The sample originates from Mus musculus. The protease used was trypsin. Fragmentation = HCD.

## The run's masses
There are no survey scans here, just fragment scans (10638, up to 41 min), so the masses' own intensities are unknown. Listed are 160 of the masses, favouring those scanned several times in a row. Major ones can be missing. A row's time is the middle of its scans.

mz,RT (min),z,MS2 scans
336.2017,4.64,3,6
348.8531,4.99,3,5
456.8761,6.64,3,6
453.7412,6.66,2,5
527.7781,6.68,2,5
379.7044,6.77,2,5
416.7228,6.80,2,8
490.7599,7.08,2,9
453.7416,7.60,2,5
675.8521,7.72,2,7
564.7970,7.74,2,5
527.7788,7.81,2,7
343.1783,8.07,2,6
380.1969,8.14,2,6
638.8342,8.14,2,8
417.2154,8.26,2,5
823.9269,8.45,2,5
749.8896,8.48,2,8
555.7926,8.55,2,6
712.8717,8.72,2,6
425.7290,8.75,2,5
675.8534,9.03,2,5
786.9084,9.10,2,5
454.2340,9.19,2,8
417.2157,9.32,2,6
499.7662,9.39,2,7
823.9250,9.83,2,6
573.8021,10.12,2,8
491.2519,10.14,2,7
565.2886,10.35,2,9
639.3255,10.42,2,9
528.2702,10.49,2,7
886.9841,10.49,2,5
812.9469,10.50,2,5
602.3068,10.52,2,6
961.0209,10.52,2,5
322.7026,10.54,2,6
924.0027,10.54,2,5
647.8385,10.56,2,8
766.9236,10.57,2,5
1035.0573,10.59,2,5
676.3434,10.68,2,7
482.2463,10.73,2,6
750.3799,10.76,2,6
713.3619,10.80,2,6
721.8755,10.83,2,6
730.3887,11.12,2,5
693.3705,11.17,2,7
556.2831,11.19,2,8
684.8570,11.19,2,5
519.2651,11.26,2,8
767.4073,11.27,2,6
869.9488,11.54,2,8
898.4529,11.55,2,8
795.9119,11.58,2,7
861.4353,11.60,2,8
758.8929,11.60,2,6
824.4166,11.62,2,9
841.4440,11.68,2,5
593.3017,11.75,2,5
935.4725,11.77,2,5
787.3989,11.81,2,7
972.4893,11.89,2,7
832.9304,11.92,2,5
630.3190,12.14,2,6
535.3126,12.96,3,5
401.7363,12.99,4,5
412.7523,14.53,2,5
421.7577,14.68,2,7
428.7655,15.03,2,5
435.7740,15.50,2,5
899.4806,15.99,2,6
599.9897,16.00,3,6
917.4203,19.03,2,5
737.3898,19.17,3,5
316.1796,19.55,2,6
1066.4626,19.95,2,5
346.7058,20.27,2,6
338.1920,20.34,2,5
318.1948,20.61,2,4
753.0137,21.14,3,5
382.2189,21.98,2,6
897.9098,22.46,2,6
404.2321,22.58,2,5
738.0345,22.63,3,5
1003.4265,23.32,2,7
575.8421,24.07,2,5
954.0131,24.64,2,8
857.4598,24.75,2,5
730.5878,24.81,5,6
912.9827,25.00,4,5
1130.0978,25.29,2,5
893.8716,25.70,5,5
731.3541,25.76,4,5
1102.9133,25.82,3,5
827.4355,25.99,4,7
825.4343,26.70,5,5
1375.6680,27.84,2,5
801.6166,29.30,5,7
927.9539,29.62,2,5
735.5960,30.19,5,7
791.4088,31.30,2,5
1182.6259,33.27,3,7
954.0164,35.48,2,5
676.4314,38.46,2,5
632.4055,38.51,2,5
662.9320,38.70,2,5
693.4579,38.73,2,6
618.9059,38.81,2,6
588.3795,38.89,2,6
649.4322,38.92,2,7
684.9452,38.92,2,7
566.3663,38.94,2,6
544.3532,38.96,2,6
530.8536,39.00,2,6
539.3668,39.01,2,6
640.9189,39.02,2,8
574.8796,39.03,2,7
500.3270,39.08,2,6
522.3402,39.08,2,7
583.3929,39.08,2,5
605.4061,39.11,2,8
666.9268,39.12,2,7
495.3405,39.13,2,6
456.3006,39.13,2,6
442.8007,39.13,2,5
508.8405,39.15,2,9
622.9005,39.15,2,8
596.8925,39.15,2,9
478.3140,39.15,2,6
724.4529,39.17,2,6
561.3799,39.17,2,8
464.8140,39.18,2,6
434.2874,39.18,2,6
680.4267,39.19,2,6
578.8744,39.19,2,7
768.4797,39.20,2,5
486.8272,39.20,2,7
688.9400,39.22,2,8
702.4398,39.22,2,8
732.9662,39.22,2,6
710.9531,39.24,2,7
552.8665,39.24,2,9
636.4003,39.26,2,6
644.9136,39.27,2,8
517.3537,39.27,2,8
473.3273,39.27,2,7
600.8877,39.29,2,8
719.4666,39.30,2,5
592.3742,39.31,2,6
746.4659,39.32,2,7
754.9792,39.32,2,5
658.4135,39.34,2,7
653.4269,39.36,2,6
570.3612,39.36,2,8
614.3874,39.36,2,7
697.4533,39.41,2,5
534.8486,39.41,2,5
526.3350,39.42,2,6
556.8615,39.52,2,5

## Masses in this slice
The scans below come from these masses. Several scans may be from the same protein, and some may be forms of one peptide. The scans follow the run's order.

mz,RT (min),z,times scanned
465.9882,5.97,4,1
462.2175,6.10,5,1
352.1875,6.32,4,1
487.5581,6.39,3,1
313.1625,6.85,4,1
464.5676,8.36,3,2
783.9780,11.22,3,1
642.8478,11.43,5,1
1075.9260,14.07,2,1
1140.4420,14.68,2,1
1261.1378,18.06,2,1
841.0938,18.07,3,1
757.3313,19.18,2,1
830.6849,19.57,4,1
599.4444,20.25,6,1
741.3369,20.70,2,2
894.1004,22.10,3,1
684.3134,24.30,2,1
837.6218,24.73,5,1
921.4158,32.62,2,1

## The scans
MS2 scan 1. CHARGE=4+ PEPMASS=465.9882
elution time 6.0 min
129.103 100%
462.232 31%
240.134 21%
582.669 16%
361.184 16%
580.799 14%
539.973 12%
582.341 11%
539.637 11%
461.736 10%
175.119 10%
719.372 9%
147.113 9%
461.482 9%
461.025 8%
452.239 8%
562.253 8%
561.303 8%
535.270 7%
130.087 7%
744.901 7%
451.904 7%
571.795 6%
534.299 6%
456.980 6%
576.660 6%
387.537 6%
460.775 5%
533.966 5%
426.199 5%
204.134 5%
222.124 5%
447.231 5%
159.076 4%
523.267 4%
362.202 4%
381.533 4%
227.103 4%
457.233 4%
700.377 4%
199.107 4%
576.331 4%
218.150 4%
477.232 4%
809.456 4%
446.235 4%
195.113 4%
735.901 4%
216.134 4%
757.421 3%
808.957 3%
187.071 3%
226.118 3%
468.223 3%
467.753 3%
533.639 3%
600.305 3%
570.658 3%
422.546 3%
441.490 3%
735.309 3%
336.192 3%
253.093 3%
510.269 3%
Match: EKGEEKPESKGTVTGER
Match probability: 99%
Source protein: Protein CASC3 (Casc3, Q8K3W3)
What each peak is:
175.12	y1
240.13	b2-H2O
361.18	y3
381.53	b10^3+
387.54	y11^3+
426.20	b4-H2O
461.48	precursor-H2O^4+
461.74	precursor-NH3^4+
462.23	y4
467.75	y9^2+
523.27	y10-H2O^2+
535.27	y15^3+
561.30	y5
571.80	b10^2+
580.80	y11^2+
600.31	b11^2+
719.37	y7

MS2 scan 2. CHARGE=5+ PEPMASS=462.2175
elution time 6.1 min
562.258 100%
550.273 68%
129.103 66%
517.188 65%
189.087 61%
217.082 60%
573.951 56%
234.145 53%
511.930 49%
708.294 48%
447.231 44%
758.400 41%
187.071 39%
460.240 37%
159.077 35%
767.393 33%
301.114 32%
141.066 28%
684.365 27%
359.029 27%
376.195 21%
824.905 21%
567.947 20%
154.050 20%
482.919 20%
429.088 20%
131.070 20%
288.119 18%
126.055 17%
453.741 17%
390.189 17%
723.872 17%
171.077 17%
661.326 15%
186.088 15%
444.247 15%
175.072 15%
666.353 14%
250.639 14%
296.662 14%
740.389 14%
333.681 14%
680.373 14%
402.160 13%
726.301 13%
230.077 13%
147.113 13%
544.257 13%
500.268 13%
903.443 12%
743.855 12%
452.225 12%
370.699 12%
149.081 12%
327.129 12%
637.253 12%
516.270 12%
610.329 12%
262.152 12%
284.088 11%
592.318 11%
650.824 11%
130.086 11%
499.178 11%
Match: SEANDAADSSAKEKGEEKPESK
Match probability: 99%
Source protein: Protein CASC3 (Casc3, Q8K3W3)
What each peak is:
129.10	y1-H2O
130.09	y1-NH3
141.07	int SA-H2O
147.11	y1
159.08	int SA
175.07	int SS
186.09	int AN
187.07	int DA
189.09	a2
217.08	b2
230.08	int ND
234.15	y2
288.12	b3
301.11	int AND
402.16	b4
452.23	y8^2+
460.24	y4
482.92	y13^3+
499.18	b5-H2O
511.93	y14^3+
516.27	y9^2+
517.19	b5
550.27	y15^3+
573.95	y16^3+
723.87	y13^2+
767.39	y14^2+
824.91	y15^2+
903.44	y8

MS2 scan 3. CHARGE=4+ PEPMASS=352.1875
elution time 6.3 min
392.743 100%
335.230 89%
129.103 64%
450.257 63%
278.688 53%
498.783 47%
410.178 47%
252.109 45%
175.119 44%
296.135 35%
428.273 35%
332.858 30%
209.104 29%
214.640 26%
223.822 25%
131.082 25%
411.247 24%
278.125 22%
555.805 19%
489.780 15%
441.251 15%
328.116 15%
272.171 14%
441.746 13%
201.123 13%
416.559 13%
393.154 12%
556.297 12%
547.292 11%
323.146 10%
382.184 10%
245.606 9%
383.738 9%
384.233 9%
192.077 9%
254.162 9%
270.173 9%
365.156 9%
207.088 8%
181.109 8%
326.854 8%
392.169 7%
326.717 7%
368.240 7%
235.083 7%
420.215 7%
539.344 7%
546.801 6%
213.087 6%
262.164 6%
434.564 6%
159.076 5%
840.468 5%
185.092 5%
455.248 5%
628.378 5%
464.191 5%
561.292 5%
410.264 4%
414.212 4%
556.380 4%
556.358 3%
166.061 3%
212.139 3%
Match: SAHNPDDIKPRR
Match probability: 99%
Source protein: Protein CASC3 (Casc3, Q8K3W3)
What each peak is:
131.08	a2
159.08	b2
175.12	y1
181.11	int AH-CO
185.09	int PD-CO
209.10	int AH
213.09	int PD
214.64	y3^2+
223.82	y5^3+
245.61	b5-NH3^2+
252.11	int HN
254.16	int PR
262.16	y6^3+
270.17	y4-NH3^2+
278.13	b3-H2O
278.69	y4^2+
296.14	b3
323.15	int AHN
326.72	y5-NH3^2+
328.12	int PDD
332.86	y8^3+
335.23	y5^2+
382.18	a4
383.74	y6-H2O^2+
384.23	y6-NH3^2+
392.17	b4-H2O
392.74	y6^2+
393.15	b4-NH3
410.18	b4
410.26	y3-H2O
411.25	y3-NH3
416.56	y10^3+
428.27	y3
441.25	y7-H2O^2+
441.75	y7-NH3^2+
450.26	y7^2+
464.19	int HNPD
489.78	y8-H2O^2+
498.78	y8^2+
539.34	y4-NH3
546.80	y9-H2O^2+
547.29	y9-NH3^2+
555.81	y9^2+

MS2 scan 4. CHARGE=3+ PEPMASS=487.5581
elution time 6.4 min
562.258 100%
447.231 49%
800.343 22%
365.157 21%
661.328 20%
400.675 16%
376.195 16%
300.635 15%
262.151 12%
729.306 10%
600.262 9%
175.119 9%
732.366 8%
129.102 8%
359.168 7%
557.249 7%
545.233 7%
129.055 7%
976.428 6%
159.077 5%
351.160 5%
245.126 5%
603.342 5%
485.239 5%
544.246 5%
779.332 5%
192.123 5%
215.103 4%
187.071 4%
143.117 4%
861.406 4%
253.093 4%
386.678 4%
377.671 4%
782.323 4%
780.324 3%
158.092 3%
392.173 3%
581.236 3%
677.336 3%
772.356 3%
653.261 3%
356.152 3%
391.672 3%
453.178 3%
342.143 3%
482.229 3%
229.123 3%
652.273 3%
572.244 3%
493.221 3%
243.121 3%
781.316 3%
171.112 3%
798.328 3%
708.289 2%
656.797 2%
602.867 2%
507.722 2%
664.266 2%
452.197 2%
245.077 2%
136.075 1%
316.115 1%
Match: unknown

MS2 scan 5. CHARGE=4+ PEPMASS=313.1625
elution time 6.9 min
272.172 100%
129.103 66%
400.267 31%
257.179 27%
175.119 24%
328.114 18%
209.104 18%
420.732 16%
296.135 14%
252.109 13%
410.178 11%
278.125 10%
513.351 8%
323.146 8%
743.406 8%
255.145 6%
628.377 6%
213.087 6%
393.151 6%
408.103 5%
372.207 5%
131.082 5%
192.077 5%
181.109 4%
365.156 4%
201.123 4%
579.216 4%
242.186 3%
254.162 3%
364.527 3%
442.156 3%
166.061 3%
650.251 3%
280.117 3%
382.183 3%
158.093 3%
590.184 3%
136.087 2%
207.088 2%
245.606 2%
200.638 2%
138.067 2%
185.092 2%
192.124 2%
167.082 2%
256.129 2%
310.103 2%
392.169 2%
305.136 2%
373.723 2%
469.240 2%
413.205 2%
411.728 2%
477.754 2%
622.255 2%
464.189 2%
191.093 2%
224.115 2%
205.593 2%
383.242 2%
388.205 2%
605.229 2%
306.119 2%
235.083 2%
Against scan 3, the neutral mass is about 156.10 Da lighter. Shared peaks include that scan's b3, b4 and y1. Moved by the same mass, divided by the ion's charge: that scan's y3 to 272.17 (y2 here), y4^2+ to 200.64 (y3^2+ here), y5^2+ to 257.18 (y4^2+ here), y7^2+ to 372.21 (y6^2+ here), y8^2+ to 420.73 (y7^2+ here).
Match: SAHNPDDIKPR
Match probability: 99%
Source protein: Protein CASC3 (Casc3, Q8K3W3)
What each peak is:
131.08	a2
158.09	y1-NH3
175.12	y1
181.11	int AH-CO
185.09	int PD-CO
192.12	y3-NH3^2+
200.64	y3^2+
205.59	b4^2+
209.10	int AH
213.09	int PD
224.12	int HN-CO
242.19	int IK
245.61	b5-NH3^2+
252.11	int HN
254.16	y2-H2O
255.15	y2-NH3
257.18	y4^2+
272.17	y2
278.13	b3-H2O
296.14	b3
323.15	int AHN
328.11	int PDD
364.53	y9^3+
372.21	y6^2+
382.18	a4
383.24	y3-NH3
388.21	y10^3+
392.17	b4-H2O
393.15	b4-NH3
400.27	y3
410.18	b4
411.73	y7-H2O^2+
420.73	y7^2+
442.16	int NPDD
464.19	int HNPD
469.24	y8-NH3^2+
477.75	y8^2+
513.35	y4
605.23	b6-NH3
622.26	b6
628.38	y5
743.41	y6

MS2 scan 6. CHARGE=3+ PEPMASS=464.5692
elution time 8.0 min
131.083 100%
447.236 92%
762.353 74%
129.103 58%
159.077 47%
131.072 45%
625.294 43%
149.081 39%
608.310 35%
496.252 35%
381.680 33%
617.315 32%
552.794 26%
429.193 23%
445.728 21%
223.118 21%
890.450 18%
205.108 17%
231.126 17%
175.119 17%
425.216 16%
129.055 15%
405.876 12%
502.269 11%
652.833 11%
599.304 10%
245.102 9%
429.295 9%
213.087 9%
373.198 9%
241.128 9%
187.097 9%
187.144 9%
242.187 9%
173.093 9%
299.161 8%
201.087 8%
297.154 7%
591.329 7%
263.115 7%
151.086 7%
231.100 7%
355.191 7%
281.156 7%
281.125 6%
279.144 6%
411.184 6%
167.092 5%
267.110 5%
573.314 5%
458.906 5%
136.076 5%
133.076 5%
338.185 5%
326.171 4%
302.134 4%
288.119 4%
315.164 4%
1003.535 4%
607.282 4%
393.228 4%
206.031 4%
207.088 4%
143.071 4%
Match: SAETLKHEASYR
Match probability: 99%
Source protein: Protein CASC3 (Casc3, Q8K3W3)
What each peak is:
131.08	a2
136.08	immonium Y
159.08	b2
173.09	int AE-CO
175.12	y1
201.09	int AE
213.09	int ET-H2O
231.10	int ET
242.19	int LK
267.11	int HE
288.12	b3
302.13	int AET
338.19	y2
381.68	y6^2+
425.22	y3
445.73	y7^2+
496.25	y4
502.27	y8^2+
552.79	y9^2+
607.28	y5-H2O
608.31	y10-H2O^2+
617.32	y10^2+
625.29	y5
652.83	y11^2+
762.35	y6
890.45	y7
1003.54	y8

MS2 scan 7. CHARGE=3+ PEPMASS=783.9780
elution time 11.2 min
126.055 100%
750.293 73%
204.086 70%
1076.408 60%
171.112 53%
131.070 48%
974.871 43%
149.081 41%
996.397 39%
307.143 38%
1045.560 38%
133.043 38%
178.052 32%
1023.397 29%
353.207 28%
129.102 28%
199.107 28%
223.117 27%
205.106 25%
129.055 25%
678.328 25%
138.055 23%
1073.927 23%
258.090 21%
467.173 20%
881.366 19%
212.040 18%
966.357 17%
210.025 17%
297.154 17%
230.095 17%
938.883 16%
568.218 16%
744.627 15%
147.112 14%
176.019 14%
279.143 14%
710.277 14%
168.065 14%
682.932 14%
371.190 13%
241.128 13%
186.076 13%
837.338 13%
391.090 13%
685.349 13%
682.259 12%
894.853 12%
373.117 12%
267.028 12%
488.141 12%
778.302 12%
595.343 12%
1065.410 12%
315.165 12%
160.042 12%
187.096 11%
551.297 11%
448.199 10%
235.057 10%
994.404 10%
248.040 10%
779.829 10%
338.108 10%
Match: SDTPC[Carbamidomethyl]DDFTRC[Carbamidomethyl]PTNNTC[Carbamidomethyl]C[Carbamidomethyl]K as its M+1 isotope
Match probability: 90%
Source protein: Progranulin (Grn, P28798)
What each peak is:
129.10	y1-H2O
133.04	immonium C(cam)
147.11	y1
307.14	y2
467.17	y3
568.22	y4
682.26	y5
779.83	y12^2+
837.34	y13^2+
894.85	y14^2+
966.36	y15-NH3^2+
974.87	y15^2+
994.40	y8
1023.40	y16^2+
1065.41	y17-NH3^2+
1073.93	y17^2+

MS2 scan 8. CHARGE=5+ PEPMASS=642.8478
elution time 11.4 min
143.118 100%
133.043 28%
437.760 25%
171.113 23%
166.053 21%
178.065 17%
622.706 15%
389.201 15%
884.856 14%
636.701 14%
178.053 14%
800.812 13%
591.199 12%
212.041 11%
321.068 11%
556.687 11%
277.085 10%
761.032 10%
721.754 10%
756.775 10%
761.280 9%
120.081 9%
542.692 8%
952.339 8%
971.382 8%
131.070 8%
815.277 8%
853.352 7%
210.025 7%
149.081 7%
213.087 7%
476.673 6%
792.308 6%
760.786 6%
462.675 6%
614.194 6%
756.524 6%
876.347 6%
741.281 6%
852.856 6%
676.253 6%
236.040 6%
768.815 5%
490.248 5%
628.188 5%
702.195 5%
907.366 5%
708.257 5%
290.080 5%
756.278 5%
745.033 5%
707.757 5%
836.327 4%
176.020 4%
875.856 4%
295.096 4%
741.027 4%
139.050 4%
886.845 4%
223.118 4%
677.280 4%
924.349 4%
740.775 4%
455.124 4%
Match: AVC[Carbamidomethyl]C[Carbamidomethyl]EDHIHC[Carbamidomethyl]C[Carbamidomethyl]PAGFQC[Carbamidomethyl]HTEKGTC[Carbamidomethyl]EM[Oxidation]
Match probability: 90%
Source protein: Progranulin (Grn, P28798)
What each peak is:
120.08	immonium F
133.04	immonium C(cam)
143.12	a2
166.05	y1
171.11	b2
277.09	y2-H2O
290.08	int C[Carbamidomethyl]E
295.10	y2
321.07	int C[Carbamidomethyl]C[Carbamidomethyl]
455.12	y3
721.75	b11^2+
741.28	y6
761.28	b12-H2O^2+
768.82	y13-CH4SO^2+
792.31	y13-NH3^2+
800.81	y13^2+
836.33	y14^2+
852.86	y15-CH4SO^2+
853.35	y15-CH4SO^2+ iso1
875.86	y15-H2O^2+
876.35	y15-NH3^2+
884.86	y15^2+
971.38	y8

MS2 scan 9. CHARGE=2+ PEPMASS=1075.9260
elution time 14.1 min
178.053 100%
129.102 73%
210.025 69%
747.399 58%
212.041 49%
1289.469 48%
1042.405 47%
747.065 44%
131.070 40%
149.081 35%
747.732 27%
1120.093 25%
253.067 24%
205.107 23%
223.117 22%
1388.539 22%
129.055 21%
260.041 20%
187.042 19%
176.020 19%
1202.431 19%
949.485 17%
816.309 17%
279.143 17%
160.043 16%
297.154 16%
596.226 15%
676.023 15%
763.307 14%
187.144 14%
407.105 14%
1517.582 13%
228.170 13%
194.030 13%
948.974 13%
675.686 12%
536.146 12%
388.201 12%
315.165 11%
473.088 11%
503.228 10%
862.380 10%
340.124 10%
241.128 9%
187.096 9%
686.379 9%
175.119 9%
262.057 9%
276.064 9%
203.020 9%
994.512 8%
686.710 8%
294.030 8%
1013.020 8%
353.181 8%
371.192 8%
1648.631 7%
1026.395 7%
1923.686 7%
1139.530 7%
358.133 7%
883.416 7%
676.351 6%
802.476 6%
Match: VKC[Carbamidomethyl]DMEVSC[Carbamidomethyl]PEGYTC[Carbamidomethyl]C[Carbamidomethyl]R
Match probability: 99%
Source protein: Progranulin (Grn, P28798)
What each peak is:
175.12	y1
228.17	b2
388.20	b3
407.11	int C[Carbamidomethyl]DM
503.23	b4
536.15	int C[Carbamidomethyl]DME
596.23	y4
763.31	b6
816.31	y6
862.38	b7
1026.40	y16^2+
1042.41	y8
1202.43	y9
1289.47	y10
1388.54	y11
1517.58	y12
1648.63	y13
1923.69	y15

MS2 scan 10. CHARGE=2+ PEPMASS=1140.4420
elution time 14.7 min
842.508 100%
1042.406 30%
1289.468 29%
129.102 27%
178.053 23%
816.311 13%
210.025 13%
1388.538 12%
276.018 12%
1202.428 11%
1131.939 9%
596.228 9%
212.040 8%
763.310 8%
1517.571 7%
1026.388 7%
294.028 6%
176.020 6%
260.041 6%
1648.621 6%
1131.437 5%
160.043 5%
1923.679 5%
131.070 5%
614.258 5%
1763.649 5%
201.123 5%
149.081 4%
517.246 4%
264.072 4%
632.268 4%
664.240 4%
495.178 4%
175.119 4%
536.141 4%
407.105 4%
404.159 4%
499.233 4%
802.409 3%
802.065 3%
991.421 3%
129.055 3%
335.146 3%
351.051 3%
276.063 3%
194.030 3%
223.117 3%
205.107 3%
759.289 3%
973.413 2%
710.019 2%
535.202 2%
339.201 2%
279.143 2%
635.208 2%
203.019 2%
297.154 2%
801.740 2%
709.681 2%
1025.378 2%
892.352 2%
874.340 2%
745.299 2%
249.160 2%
Compared with scan 9, this peptide measures about 129.03 Da heavier. Recurring here: that scan's y8, y9, y10, y11, y12, y13, y15 and y16^2+. Shifted by that mass: scan 9's b3 to 517.25 (b4 here), b4 to 632.27 (b5 here), b6 to 892.35 (b7 here), b7 to 991.42 (b8 here).
Match: EVKC[Carbamidomethyl]DMEVSC[Carbamidomethyl]PEGYTC[Carbamidomethyl]C[Carbamidomethyl]R
Match probability: 99%
Source protein: Progranulin (Grn, P28798)
What each peak is:
175.12	y1
201.12	a2
276.06	int C[Carbamidomethyl]D
335.15	y2
339.20	b3-H2O
404.16	int KC[Carbamidomethyl]D
407.11	int C[Carbamidomethyl]DM
495.18	y3
499.23	b4-H2O
517.25	b4
535.20	int KC[Carbamidomethyl]DM
596.23	y4
614.26	b5-H2O
632.27	b5
745.30	b6-H2O
759.29	y5
763.31	b6
816.31	y6
874.34	b7-H2O
892.35	b7
973.41	b8-H2O
991.42	b8
1025.38	y8-NH3
1026.39	y16^2+
1042.41	y8
1131.44	precursor-H2O^2+
1131.94	precursor-NH3^2+
1202.43	y9
1289.47	y10
1388.54	y11
1517.57	y12
1648.62	y13
1763.65	y14
1923.68	y15

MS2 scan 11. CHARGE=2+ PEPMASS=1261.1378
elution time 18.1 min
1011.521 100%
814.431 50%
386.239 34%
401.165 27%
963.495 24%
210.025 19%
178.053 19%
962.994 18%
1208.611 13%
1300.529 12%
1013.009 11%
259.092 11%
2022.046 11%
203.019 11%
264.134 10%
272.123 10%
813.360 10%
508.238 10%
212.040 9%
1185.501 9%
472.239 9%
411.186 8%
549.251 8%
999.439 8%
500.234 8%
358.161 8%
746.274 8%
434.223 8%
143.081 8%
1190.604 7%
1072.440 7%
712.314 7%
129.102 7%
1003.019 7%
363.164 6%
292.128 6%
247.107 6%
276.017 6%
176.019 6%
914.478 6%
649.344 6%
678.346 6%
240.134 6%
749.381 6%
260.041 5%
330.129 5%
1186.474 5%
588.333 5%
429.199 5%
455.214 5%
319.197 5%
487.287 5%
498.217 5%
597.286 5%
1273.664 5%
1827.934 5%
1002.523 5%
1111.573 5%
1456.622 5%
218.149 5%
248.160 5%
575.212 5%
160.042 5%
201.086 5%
Match: AAEEVPPPSEGLASTATVPETTPAAK
Match probability: 90%
Source protein: Protein CASC3 (Casc3, Q8K3W3)
What each peak is:
129.10	y1-H2O
143.08	b2
201.09	int AE
218.15	y2
240.13	int PAA
259.09	int EE
272.12	b3
330.13	int AEE
358.16	int EEV
386.24	y4
401.17	b4
411.19	int PPSE
429.20	int AEEV
455.21	int EEVP
472.24	a5
487.29	y5
500.23	b5
508.24	int PPPSE
588.33	y6
597.29	b6
814.43	y8
962.99	y20^2+
963.50	y20^2+ iso1
1002.52	y21-H2O^2+
1003.02	y21-H2O^2+ iso1
1011.52	y21^2+
1273.66	y13
1827.93	y19
2022.05	y21

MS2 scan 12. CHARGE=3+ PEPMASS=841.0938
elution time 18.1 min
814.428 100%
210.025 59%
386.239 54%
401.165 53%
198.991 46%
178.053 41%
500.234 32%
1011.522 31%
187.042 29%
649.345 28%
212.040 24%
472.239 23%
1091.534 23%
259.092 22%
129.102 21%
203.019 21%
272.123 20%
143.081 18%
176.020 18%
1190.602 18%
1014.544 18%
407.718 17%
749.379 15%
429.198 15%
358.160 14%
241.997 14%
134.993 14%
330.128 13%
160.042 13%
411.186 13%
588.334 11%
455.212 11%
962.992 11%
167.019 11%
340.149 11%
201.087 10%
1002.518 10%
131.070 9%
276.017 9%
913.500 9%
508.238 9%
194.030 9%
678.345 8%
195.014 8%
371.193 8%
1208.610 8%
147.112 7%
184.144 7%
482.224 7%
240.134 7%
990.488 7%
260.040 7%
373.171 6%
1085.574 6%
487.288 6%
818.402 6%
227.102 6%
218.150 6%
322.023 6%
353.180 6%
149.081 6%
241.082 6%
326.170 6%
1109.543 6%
The same neutral mass as scan 11, in a different charge state and at about the same time. Recurring here: scan 11's b5, y2, y4, y5, y6, y8, y20^2+ and y21^2+.
Match: AAEEVPPPSEGLASTATVPETTPAAK
Match probability: 99%
Source protein: Protein CASC3 (Casc3, Q8K3W3)
What each peak is:
129.10	y1-H2O
143.08	b2
147.11	y1
218.15	y2
240.13	int PAA
272.12	b3
326.17	int EVP
330.13	int AEE
340.15	int EEV-H2O
358.16	int EEV
371.19	int EGLA
373.17	a4
386.24	y4
401.17	b4
407.72	y8^2+
411.19	int PPSE
429.20	int AEEV
455.21	int EEVP
472.24	a5
482.22	b5-H2O
487.29	y5
500.23	b5
508.24	int PPPSE
588.33	y6
814.43	y8
913.50	y9
962.99	y20^2+
1002.52	y21-H2O^2+
1011.52	y21^2+
1014.54	y10
1085.57	y11

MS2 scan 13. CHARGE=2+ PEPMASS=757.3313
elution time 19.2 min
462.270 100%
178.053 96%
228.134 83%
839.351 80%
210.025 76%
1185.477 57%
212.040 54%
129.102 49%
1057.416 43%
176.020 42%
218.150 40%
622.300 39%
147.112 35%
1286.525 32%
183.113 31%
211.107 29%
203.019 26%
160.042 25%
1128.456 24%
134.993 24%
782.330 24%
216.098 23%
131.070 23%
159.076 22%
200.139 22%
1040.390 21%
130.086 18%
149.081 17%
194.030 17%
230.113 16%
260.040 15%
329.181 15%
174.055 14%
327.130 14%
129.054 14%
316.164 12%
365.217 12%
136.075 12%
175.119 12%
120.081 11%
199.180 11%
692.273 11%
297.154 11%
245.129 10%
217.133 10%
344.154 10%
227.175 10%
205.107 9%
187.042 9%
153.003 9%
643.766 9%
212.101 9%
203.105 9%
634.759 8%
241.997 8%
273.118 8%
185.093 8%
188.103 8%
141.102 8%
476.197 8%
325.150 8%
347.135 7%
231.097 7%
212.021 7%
Match: LNTGAW[Dioxidation]GC[Carbamidomethyl]C[Carbamidomethyl]PFAK
Match probability: 90%
Source protein: Progranulin (Grn, P28798)
What each peak is:
120.08	immonium F
129.10	y1-H2O
130.09	y1-NH3
147.11	y1
159.08	int TG
188.10	int NT-CO
200.14	a2
211.11	b2-NH3
212.10	int TGA-H2O
216.10	int NT
217.13	int PF-CO
218.15	y2
228.13	b2
230.11	int TGA
245.13	int PF
273.12	int NTG
316.16	int PFA
329.18	b3
344.15	int NTGA
347.14	int GAW[Dioxidation]
365.22	y3
462.27	y4
476.20	int C[Carbamidomethyl]PFA
622.30	y5
634.76	y11-H2O^2+
643.77	y11^2+
692.27	y12-NH3^2+
782.33	y6
839.35	y7
1040.39	y8-NH3
1057.42	y8
1128.46	y9
1185.48	y10
1286.53	y11

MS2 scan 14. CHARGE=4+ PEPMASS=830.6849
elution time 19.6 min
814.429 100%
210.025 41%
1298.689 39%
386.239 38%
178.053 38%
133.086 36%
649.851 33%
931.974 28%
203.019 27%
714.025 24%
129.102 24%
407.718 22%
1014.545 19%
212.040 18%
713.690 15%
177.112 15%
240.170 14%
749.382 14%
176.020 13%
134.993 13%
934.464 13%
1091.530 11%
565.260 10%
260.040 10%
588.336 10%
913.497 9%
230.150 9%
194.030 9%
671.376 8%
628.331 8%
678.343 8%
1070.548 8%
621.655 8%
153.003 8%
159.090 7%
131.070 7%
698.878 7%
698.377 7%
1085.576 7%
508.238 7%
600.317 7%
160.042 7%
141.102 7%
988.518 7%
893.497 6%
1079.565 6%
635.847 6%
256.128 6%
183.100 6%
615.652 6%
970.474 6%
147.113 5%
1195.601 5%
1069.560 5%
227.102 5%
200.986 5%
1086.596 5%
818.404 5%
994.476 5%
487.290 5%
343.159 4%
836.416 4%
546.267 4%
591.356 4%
Against scan 11, the neutral mass is about 798.45 Da heavier. Shared peaks include scan 11's y5, y6 and y8. Shifted by that mass: that scan's b5 to 1298.69 (b13 here).
Match: TKVGDAVKAAEEVPPPSEGLASTATVPETTPAAK
Match probability: 90%
Source protein: Protein CASC3 (Casc3, Q8K3W3)
What each peak is:
129.10	y1-H2O
147.11	y1
227.10	int PE
230.15	b2
343.16	int VGDA
386.24	b4
407.72	y8^2+
487.29	y5
508.24	int PPPSE
565.26	int PPPSEG
588.34	y6
600.32	b12^2+
621.66	b19^3+
628.33	y13-H2O^2+
649.85	b13^2+
671.38	b7
698.38	b14^2+
698.88	b14^2+ iso1
814.43	y8
913.50	y9
931.97	b19^2+
988.52	b20^2+
1014.55	y10
1085.58	y11
1195.60	b25-NH3^2+
1298.69	b13

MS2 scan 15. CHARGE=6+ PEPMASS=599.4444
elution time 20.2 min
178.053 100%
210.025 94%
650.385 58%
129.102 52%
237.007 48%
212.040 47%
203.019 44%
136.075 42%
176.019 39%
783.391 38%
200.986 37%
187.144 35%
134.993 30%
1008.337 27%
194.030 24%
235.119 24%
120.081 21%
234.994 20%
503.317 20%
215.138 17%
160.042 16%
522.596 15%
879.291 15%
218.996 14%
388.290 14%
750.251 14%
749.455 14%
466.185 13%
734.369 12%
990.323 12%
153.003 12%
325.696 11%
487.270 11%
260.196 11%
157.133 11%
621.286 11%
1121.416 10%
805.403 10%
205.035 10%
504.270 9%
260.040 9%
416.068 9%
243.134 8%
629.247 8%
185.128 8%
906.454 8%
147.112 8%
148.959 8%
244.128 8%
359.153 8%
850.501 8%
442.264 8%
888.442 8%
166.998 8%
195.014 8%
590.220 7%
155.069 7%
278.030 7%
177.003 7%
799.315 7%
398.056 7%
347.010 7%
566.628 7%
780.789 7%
Match: none found

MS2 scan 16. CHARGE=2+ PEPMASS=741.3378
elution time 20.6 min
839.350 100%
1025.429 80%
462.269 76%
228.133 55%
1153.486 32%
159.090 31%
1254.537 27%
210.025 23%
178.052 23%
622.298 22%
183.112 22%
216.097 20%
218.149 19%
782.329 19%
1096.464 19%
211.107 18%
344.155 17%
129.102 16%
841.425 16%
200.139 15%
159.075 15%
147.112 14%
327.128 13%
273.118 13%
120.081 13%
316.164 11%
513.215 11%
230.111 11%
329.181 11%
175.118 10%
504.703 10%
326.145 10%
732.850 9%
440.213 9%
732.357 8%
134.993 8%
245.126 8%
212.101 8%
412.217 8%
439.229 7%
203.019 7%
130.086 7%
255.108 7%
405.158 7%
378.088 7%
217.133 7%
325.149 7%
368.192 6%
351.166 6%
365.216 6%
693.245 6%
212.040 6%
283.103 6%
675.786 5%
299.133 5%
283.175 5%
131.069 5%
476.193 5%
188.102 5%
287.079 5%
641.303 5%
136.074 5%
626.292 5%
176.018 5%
Compared with scan 13, the neutral mass is about 31.99 Da lighter. The peaks in common include that scan's b3, y1, y2, y3, y4, y5, y6 and y7. Shifted by that mass: scan 13's y8 to 1025.43, y9 to 1096.46, y10 to 1153.49, y11 to 1254.54.
Match: LNTGAWGC[Carbamidomethyl]C[Carbamidomethyl]PFAK
Match probability: 99%
Source protein: Progranulin (Grn, P28798)
What each peak is:
120.08	immonium F
129.10	y1-H2O
130.09	y1-NH3
147.11	y1
159.08	int TG
159.09	immonium W
188.10	int NT-CO
200.14	a2
211.11	b2-NH3
212.10	int TGA-H2O
216.10	int NT
217.13	int PF-CO
218.15	y2
228.13	b2
230.11	int TGA
245.13	int PF
255.11	int NTG-H2O
273.12	int NTG
316.16	int PFA
329.18	b3
344.16	int NTGA
365.22	y3
368.19	b4-H2O
378.09	int GC[Carbamidomethyl]C[Carbamidomethyl]
405.16	int C[Carbamidomethyl]PF
439.23	b5-H2O
440.21	b5-NH3
462.27	y4
476.19	int C[Carbamidomethyl]PFA
504.70	y8-NH3^2+
513.22	y8^2+
622.30	y5
626.29	b6-NH3
675.79	y12-H2O^2+
782.33	y6
839.35	y7
1025.43	y8
1096.46	y9
1153.49	y10
1254.54	y11

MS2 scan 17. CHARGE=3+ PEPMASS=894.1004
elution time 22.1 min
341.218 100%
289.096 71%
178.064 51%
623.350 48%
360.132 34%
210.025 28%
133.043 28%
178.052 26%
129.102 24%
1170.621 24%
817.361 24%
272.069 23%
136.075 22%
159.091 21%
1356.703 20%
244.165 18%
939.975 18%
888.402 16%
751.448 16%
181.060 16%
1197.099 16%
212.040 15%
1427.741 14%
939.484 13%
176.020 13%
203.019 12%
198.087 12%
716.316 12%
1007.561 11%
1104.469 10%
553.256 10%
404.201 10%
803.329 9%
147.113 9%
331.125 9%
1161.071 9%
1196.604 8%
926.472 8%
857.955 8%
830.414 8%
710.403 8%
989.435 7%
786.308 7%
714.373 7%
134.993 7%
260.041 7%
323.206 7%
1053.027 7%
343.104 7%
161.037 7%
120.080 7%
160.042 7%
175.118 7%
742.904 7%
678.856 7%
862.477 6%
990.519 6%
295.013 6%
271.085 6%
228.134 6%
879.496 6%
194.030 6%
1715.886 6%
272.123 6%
Match: unknown

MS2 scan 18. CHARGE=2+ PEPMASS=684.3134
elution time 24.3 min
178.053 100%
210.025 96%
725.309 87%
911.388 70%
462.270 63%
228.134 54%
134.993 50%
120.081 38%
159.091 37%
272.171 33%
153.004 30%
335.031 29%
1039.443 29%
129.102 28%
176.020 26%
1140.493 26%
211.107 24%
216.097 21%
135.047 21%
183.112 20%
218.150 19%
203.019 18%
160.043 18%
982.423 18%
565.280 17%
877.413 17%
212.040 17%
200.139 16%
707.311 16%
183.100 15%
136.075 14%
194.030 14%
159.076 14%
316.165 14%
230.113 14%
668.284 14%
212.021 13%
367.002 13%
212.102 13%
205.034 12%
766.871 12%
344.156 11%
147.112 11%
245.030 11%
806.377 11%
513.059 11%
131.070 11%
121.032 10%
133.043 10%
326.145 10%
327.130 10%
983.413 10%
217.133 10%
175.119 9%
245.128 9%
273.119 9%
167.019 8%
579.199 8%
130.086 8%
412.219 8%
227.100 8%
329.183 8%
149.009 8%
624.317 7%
Relative to scan 16, the neutral mass is about 114.05 Da lighter. The peaks in common include that scan's b2, b3, y1, y2 and y4. Moved by the same mass: that scan's y6 to 668.28, y7 to 725.31, y8 to 911.39, y9 to 982.42, y10 to 1039.44.
Match: LNTGAWGCCPFAK
Match probability: 99%
Source protein: Progranulin (Grn, P28798)
What each peak is:
120.08	immonium F
129.10	y1-H2O
130.09	y1-NH3
147.11	y1
159.09	immonium W
200.14	a2
211.11	b2-NH3
212.10	int TGA-H2O
218.15	y2
228.13	b2
230.11	int TGA
273.12	int NTG
316.17	int PFA
329.18	b3
344.16	int NTGA
462.27	y4
565.28	y5
668.28	y6
725.31	y7
911.39	y8
982.42	y9
1039.44	y10
1140.49	y11

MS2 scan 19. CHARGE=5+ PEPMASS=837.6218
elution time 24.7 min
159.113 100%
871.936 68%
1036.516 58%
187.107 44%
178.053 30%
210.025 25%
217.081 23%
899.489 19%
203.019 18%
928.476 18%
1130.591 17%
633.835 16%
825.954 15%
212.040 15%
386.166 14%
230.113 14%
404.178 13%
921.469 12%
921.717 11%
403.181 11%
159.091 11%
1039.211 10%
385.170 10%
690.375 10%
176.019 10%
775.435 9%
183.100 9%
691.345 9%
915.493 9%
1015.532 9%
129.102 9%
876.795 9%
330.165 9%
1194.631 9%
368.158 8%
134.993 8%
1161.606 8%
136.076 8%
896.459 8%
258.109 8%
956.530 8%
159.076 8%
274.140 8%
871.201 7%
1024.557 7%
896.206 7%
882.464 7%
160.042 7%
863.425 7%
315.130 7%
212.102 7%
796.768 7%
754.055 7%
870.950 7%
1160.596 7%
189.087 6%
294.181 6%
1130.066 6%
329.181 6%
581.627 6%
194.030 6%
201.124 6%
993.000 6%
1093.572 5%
Match: SSTGAVTTSNYANWVQEKPDHLFTGLIGGTNNRAPGVPAR
Match probability: 90%
Source protein: Ig lambda-1 chain V region (P01723)
What each peak is:
136.08	immonium Y
159.09	immonium W
212.10	int TGA-H2O
230.11	int TGA
258.11	b3-H2O
315.13	b4-H2O
329.18	int TGAV
386.17	b5-H2O
404.18	b5
633.84	y13^2+
690.38	y14^2+
754.06	y22^3+
775.44	y16^2+
796.77	y23^3+
825.95	y17^2+
882.46	y25^3+
899.49	y18^2+
915.49	y26^3+
1015.53	y28^3+
1024.56	y20^2+
1039.21	y29^3+
1093.57	y30^3+
1130.59	y22^2+
1160.60	y32^3+
1194.63	y23^2+

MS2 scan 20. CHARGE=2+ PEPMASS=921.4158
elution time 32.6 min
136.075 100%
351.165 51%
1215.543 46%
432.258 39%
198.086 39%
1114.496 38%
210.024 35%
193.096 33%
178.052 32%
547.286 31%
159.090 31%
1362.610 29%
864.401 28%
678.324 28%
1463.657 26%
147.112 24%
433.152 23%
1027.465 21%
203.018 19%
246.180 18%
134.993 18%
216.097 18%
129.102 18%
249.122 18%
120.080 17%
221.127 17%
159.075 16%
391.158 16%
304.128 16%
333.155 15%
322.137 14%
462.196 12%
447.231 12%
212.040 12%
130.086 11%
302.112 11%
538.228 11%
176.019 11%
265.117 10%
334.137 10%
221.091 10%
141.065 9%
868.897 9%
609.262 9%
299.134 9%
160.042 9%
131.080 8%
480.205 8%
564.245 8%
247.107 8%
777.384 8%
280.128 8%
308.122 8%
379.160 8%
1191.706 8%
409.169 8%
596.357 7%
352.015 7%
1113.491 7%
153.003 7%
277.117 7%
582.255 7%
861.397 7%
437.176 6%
Match: ASGYTFTSYWMDWVK
Match probability: 99%
Source protein: Ig heavy chain V region 3 (Ighv1-61, P01749)
What each peak is:
120.08	immonium F
129.10	y1-H2O
130.09	y1-NH3
131.08	a2
136.08	immonium Y
141.07	b2-H2O
147.11	y1
159.08	b2
159.09	immonium W
193.10	int GY-CO
198.09	b3-H2O
216.10	b3
221.09	int GY
221.13	int TF-CO
246.18	y2
247.11	int YT-H2O
249.12	int TF
265.12	int YT
302.11	int DW
304.13	int GYT-H2O
308.12	int SGY
322.14	int GYT
351.17	a4
379.16	b4
409.17	int SGYT
432.26	y3
433.15	int WMD
437.18	int SYW
462.20	b5-H2O
480.21	b5
538.23	int TSYW
547.29	y4
609.26	b6-H2O
678.32	y5
864.40	y6
1027.47	y7
1114.50	y8
1215.54	y9
1362.61	y10
1463.66	y11

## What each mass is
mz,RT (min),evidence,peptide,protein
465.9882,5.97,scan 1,EKGEEKPESKGTVTGER,Casc3
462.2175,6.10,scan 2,SEANDAADSSAKEKGEEKPESK,Casc3
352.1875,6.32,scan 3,SAHNPDDIKPRR,Casc3
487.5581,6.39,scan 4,unknown,-
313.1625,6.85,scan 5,SAHNPDDIKPR,Casc3
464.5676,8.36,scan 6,SAETLKHEASYR,Casc3
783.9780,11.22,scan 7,SDTPC[Carbamidomethyl]DDFTRC[Carbamidomethyl]PTNNTC[Carbamidomethyl]C[Carbamidomethyl]K as its M+1 isotope,Grn
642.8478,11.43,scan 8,AVC[Carbamidomethyl]C[Carbamidomethyl]EDHIHC[Carbamidomethyl]C[Carbamidomethyl]PAGFQC[Carbamidomethyl]HTEKGTC[Carbamidomethyl]EM[Oxidation],Grn
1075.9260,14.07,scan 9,VKC[Carbamidomethyl]DMEVSC[Carbamidomethyl]PEGYTC[Carbamidomethyl]C[Carbamidomethyl]R,Grn
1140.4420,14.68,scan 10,EVKC[Carbamidomethyl]DMEVSC[Carbamidomethyl]PEGYTC[Carbamidomethyl]C[Carbamidomethyl]R,Grn
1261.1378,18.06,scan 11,AAEEVPPPSEGLASTATVPETTPAAK,Casc3
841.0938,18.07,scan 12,AAEEVPPPSEGLASTATVPETTPAAK,Casc3
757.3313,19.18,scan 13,LNTGAW[Dioxidation]GC[Carbamidomethyl]C[Carbamidomethyl]PFAK,Grn
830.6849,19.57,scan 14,TKVGDAVKAAEEVPPPSEGLASTATVPETTPAAK,Casc3
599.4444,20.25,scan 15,unknown,-
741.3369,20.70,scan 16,LNTGAWGC[Carbamidomethyl]C[Carbamidomethyl]PFAK,Grn
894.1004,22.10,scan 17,unknown,-
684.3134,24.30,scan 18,LNTGAWGCCPFAK,Grn
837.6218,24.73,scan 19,SSTGAVTTSNYANWVQEKPDHLFTGLIGGTNNRAPGVPAR,Ig lambda-1 chain V region (P01723)
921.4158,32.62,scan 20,ASGYTFTSYWMDWVK,Ighv1-61

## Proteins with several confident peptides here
- Scans 1, 2, 3, 5, 6, 11, 12 and 14: 7 peptides of Protein CASC3 (Casc3, Q8K3W3). These scans cover residues 115-143, 243-254, 336-347 and 409-442 of its 698 residues.
- Scans 7, 8, 9, 10, 13, 16 and 18: 5 peptides of Progranulin (Grn, P28798). These scans cover residues 279-335 and 360-378 of its 589 residues.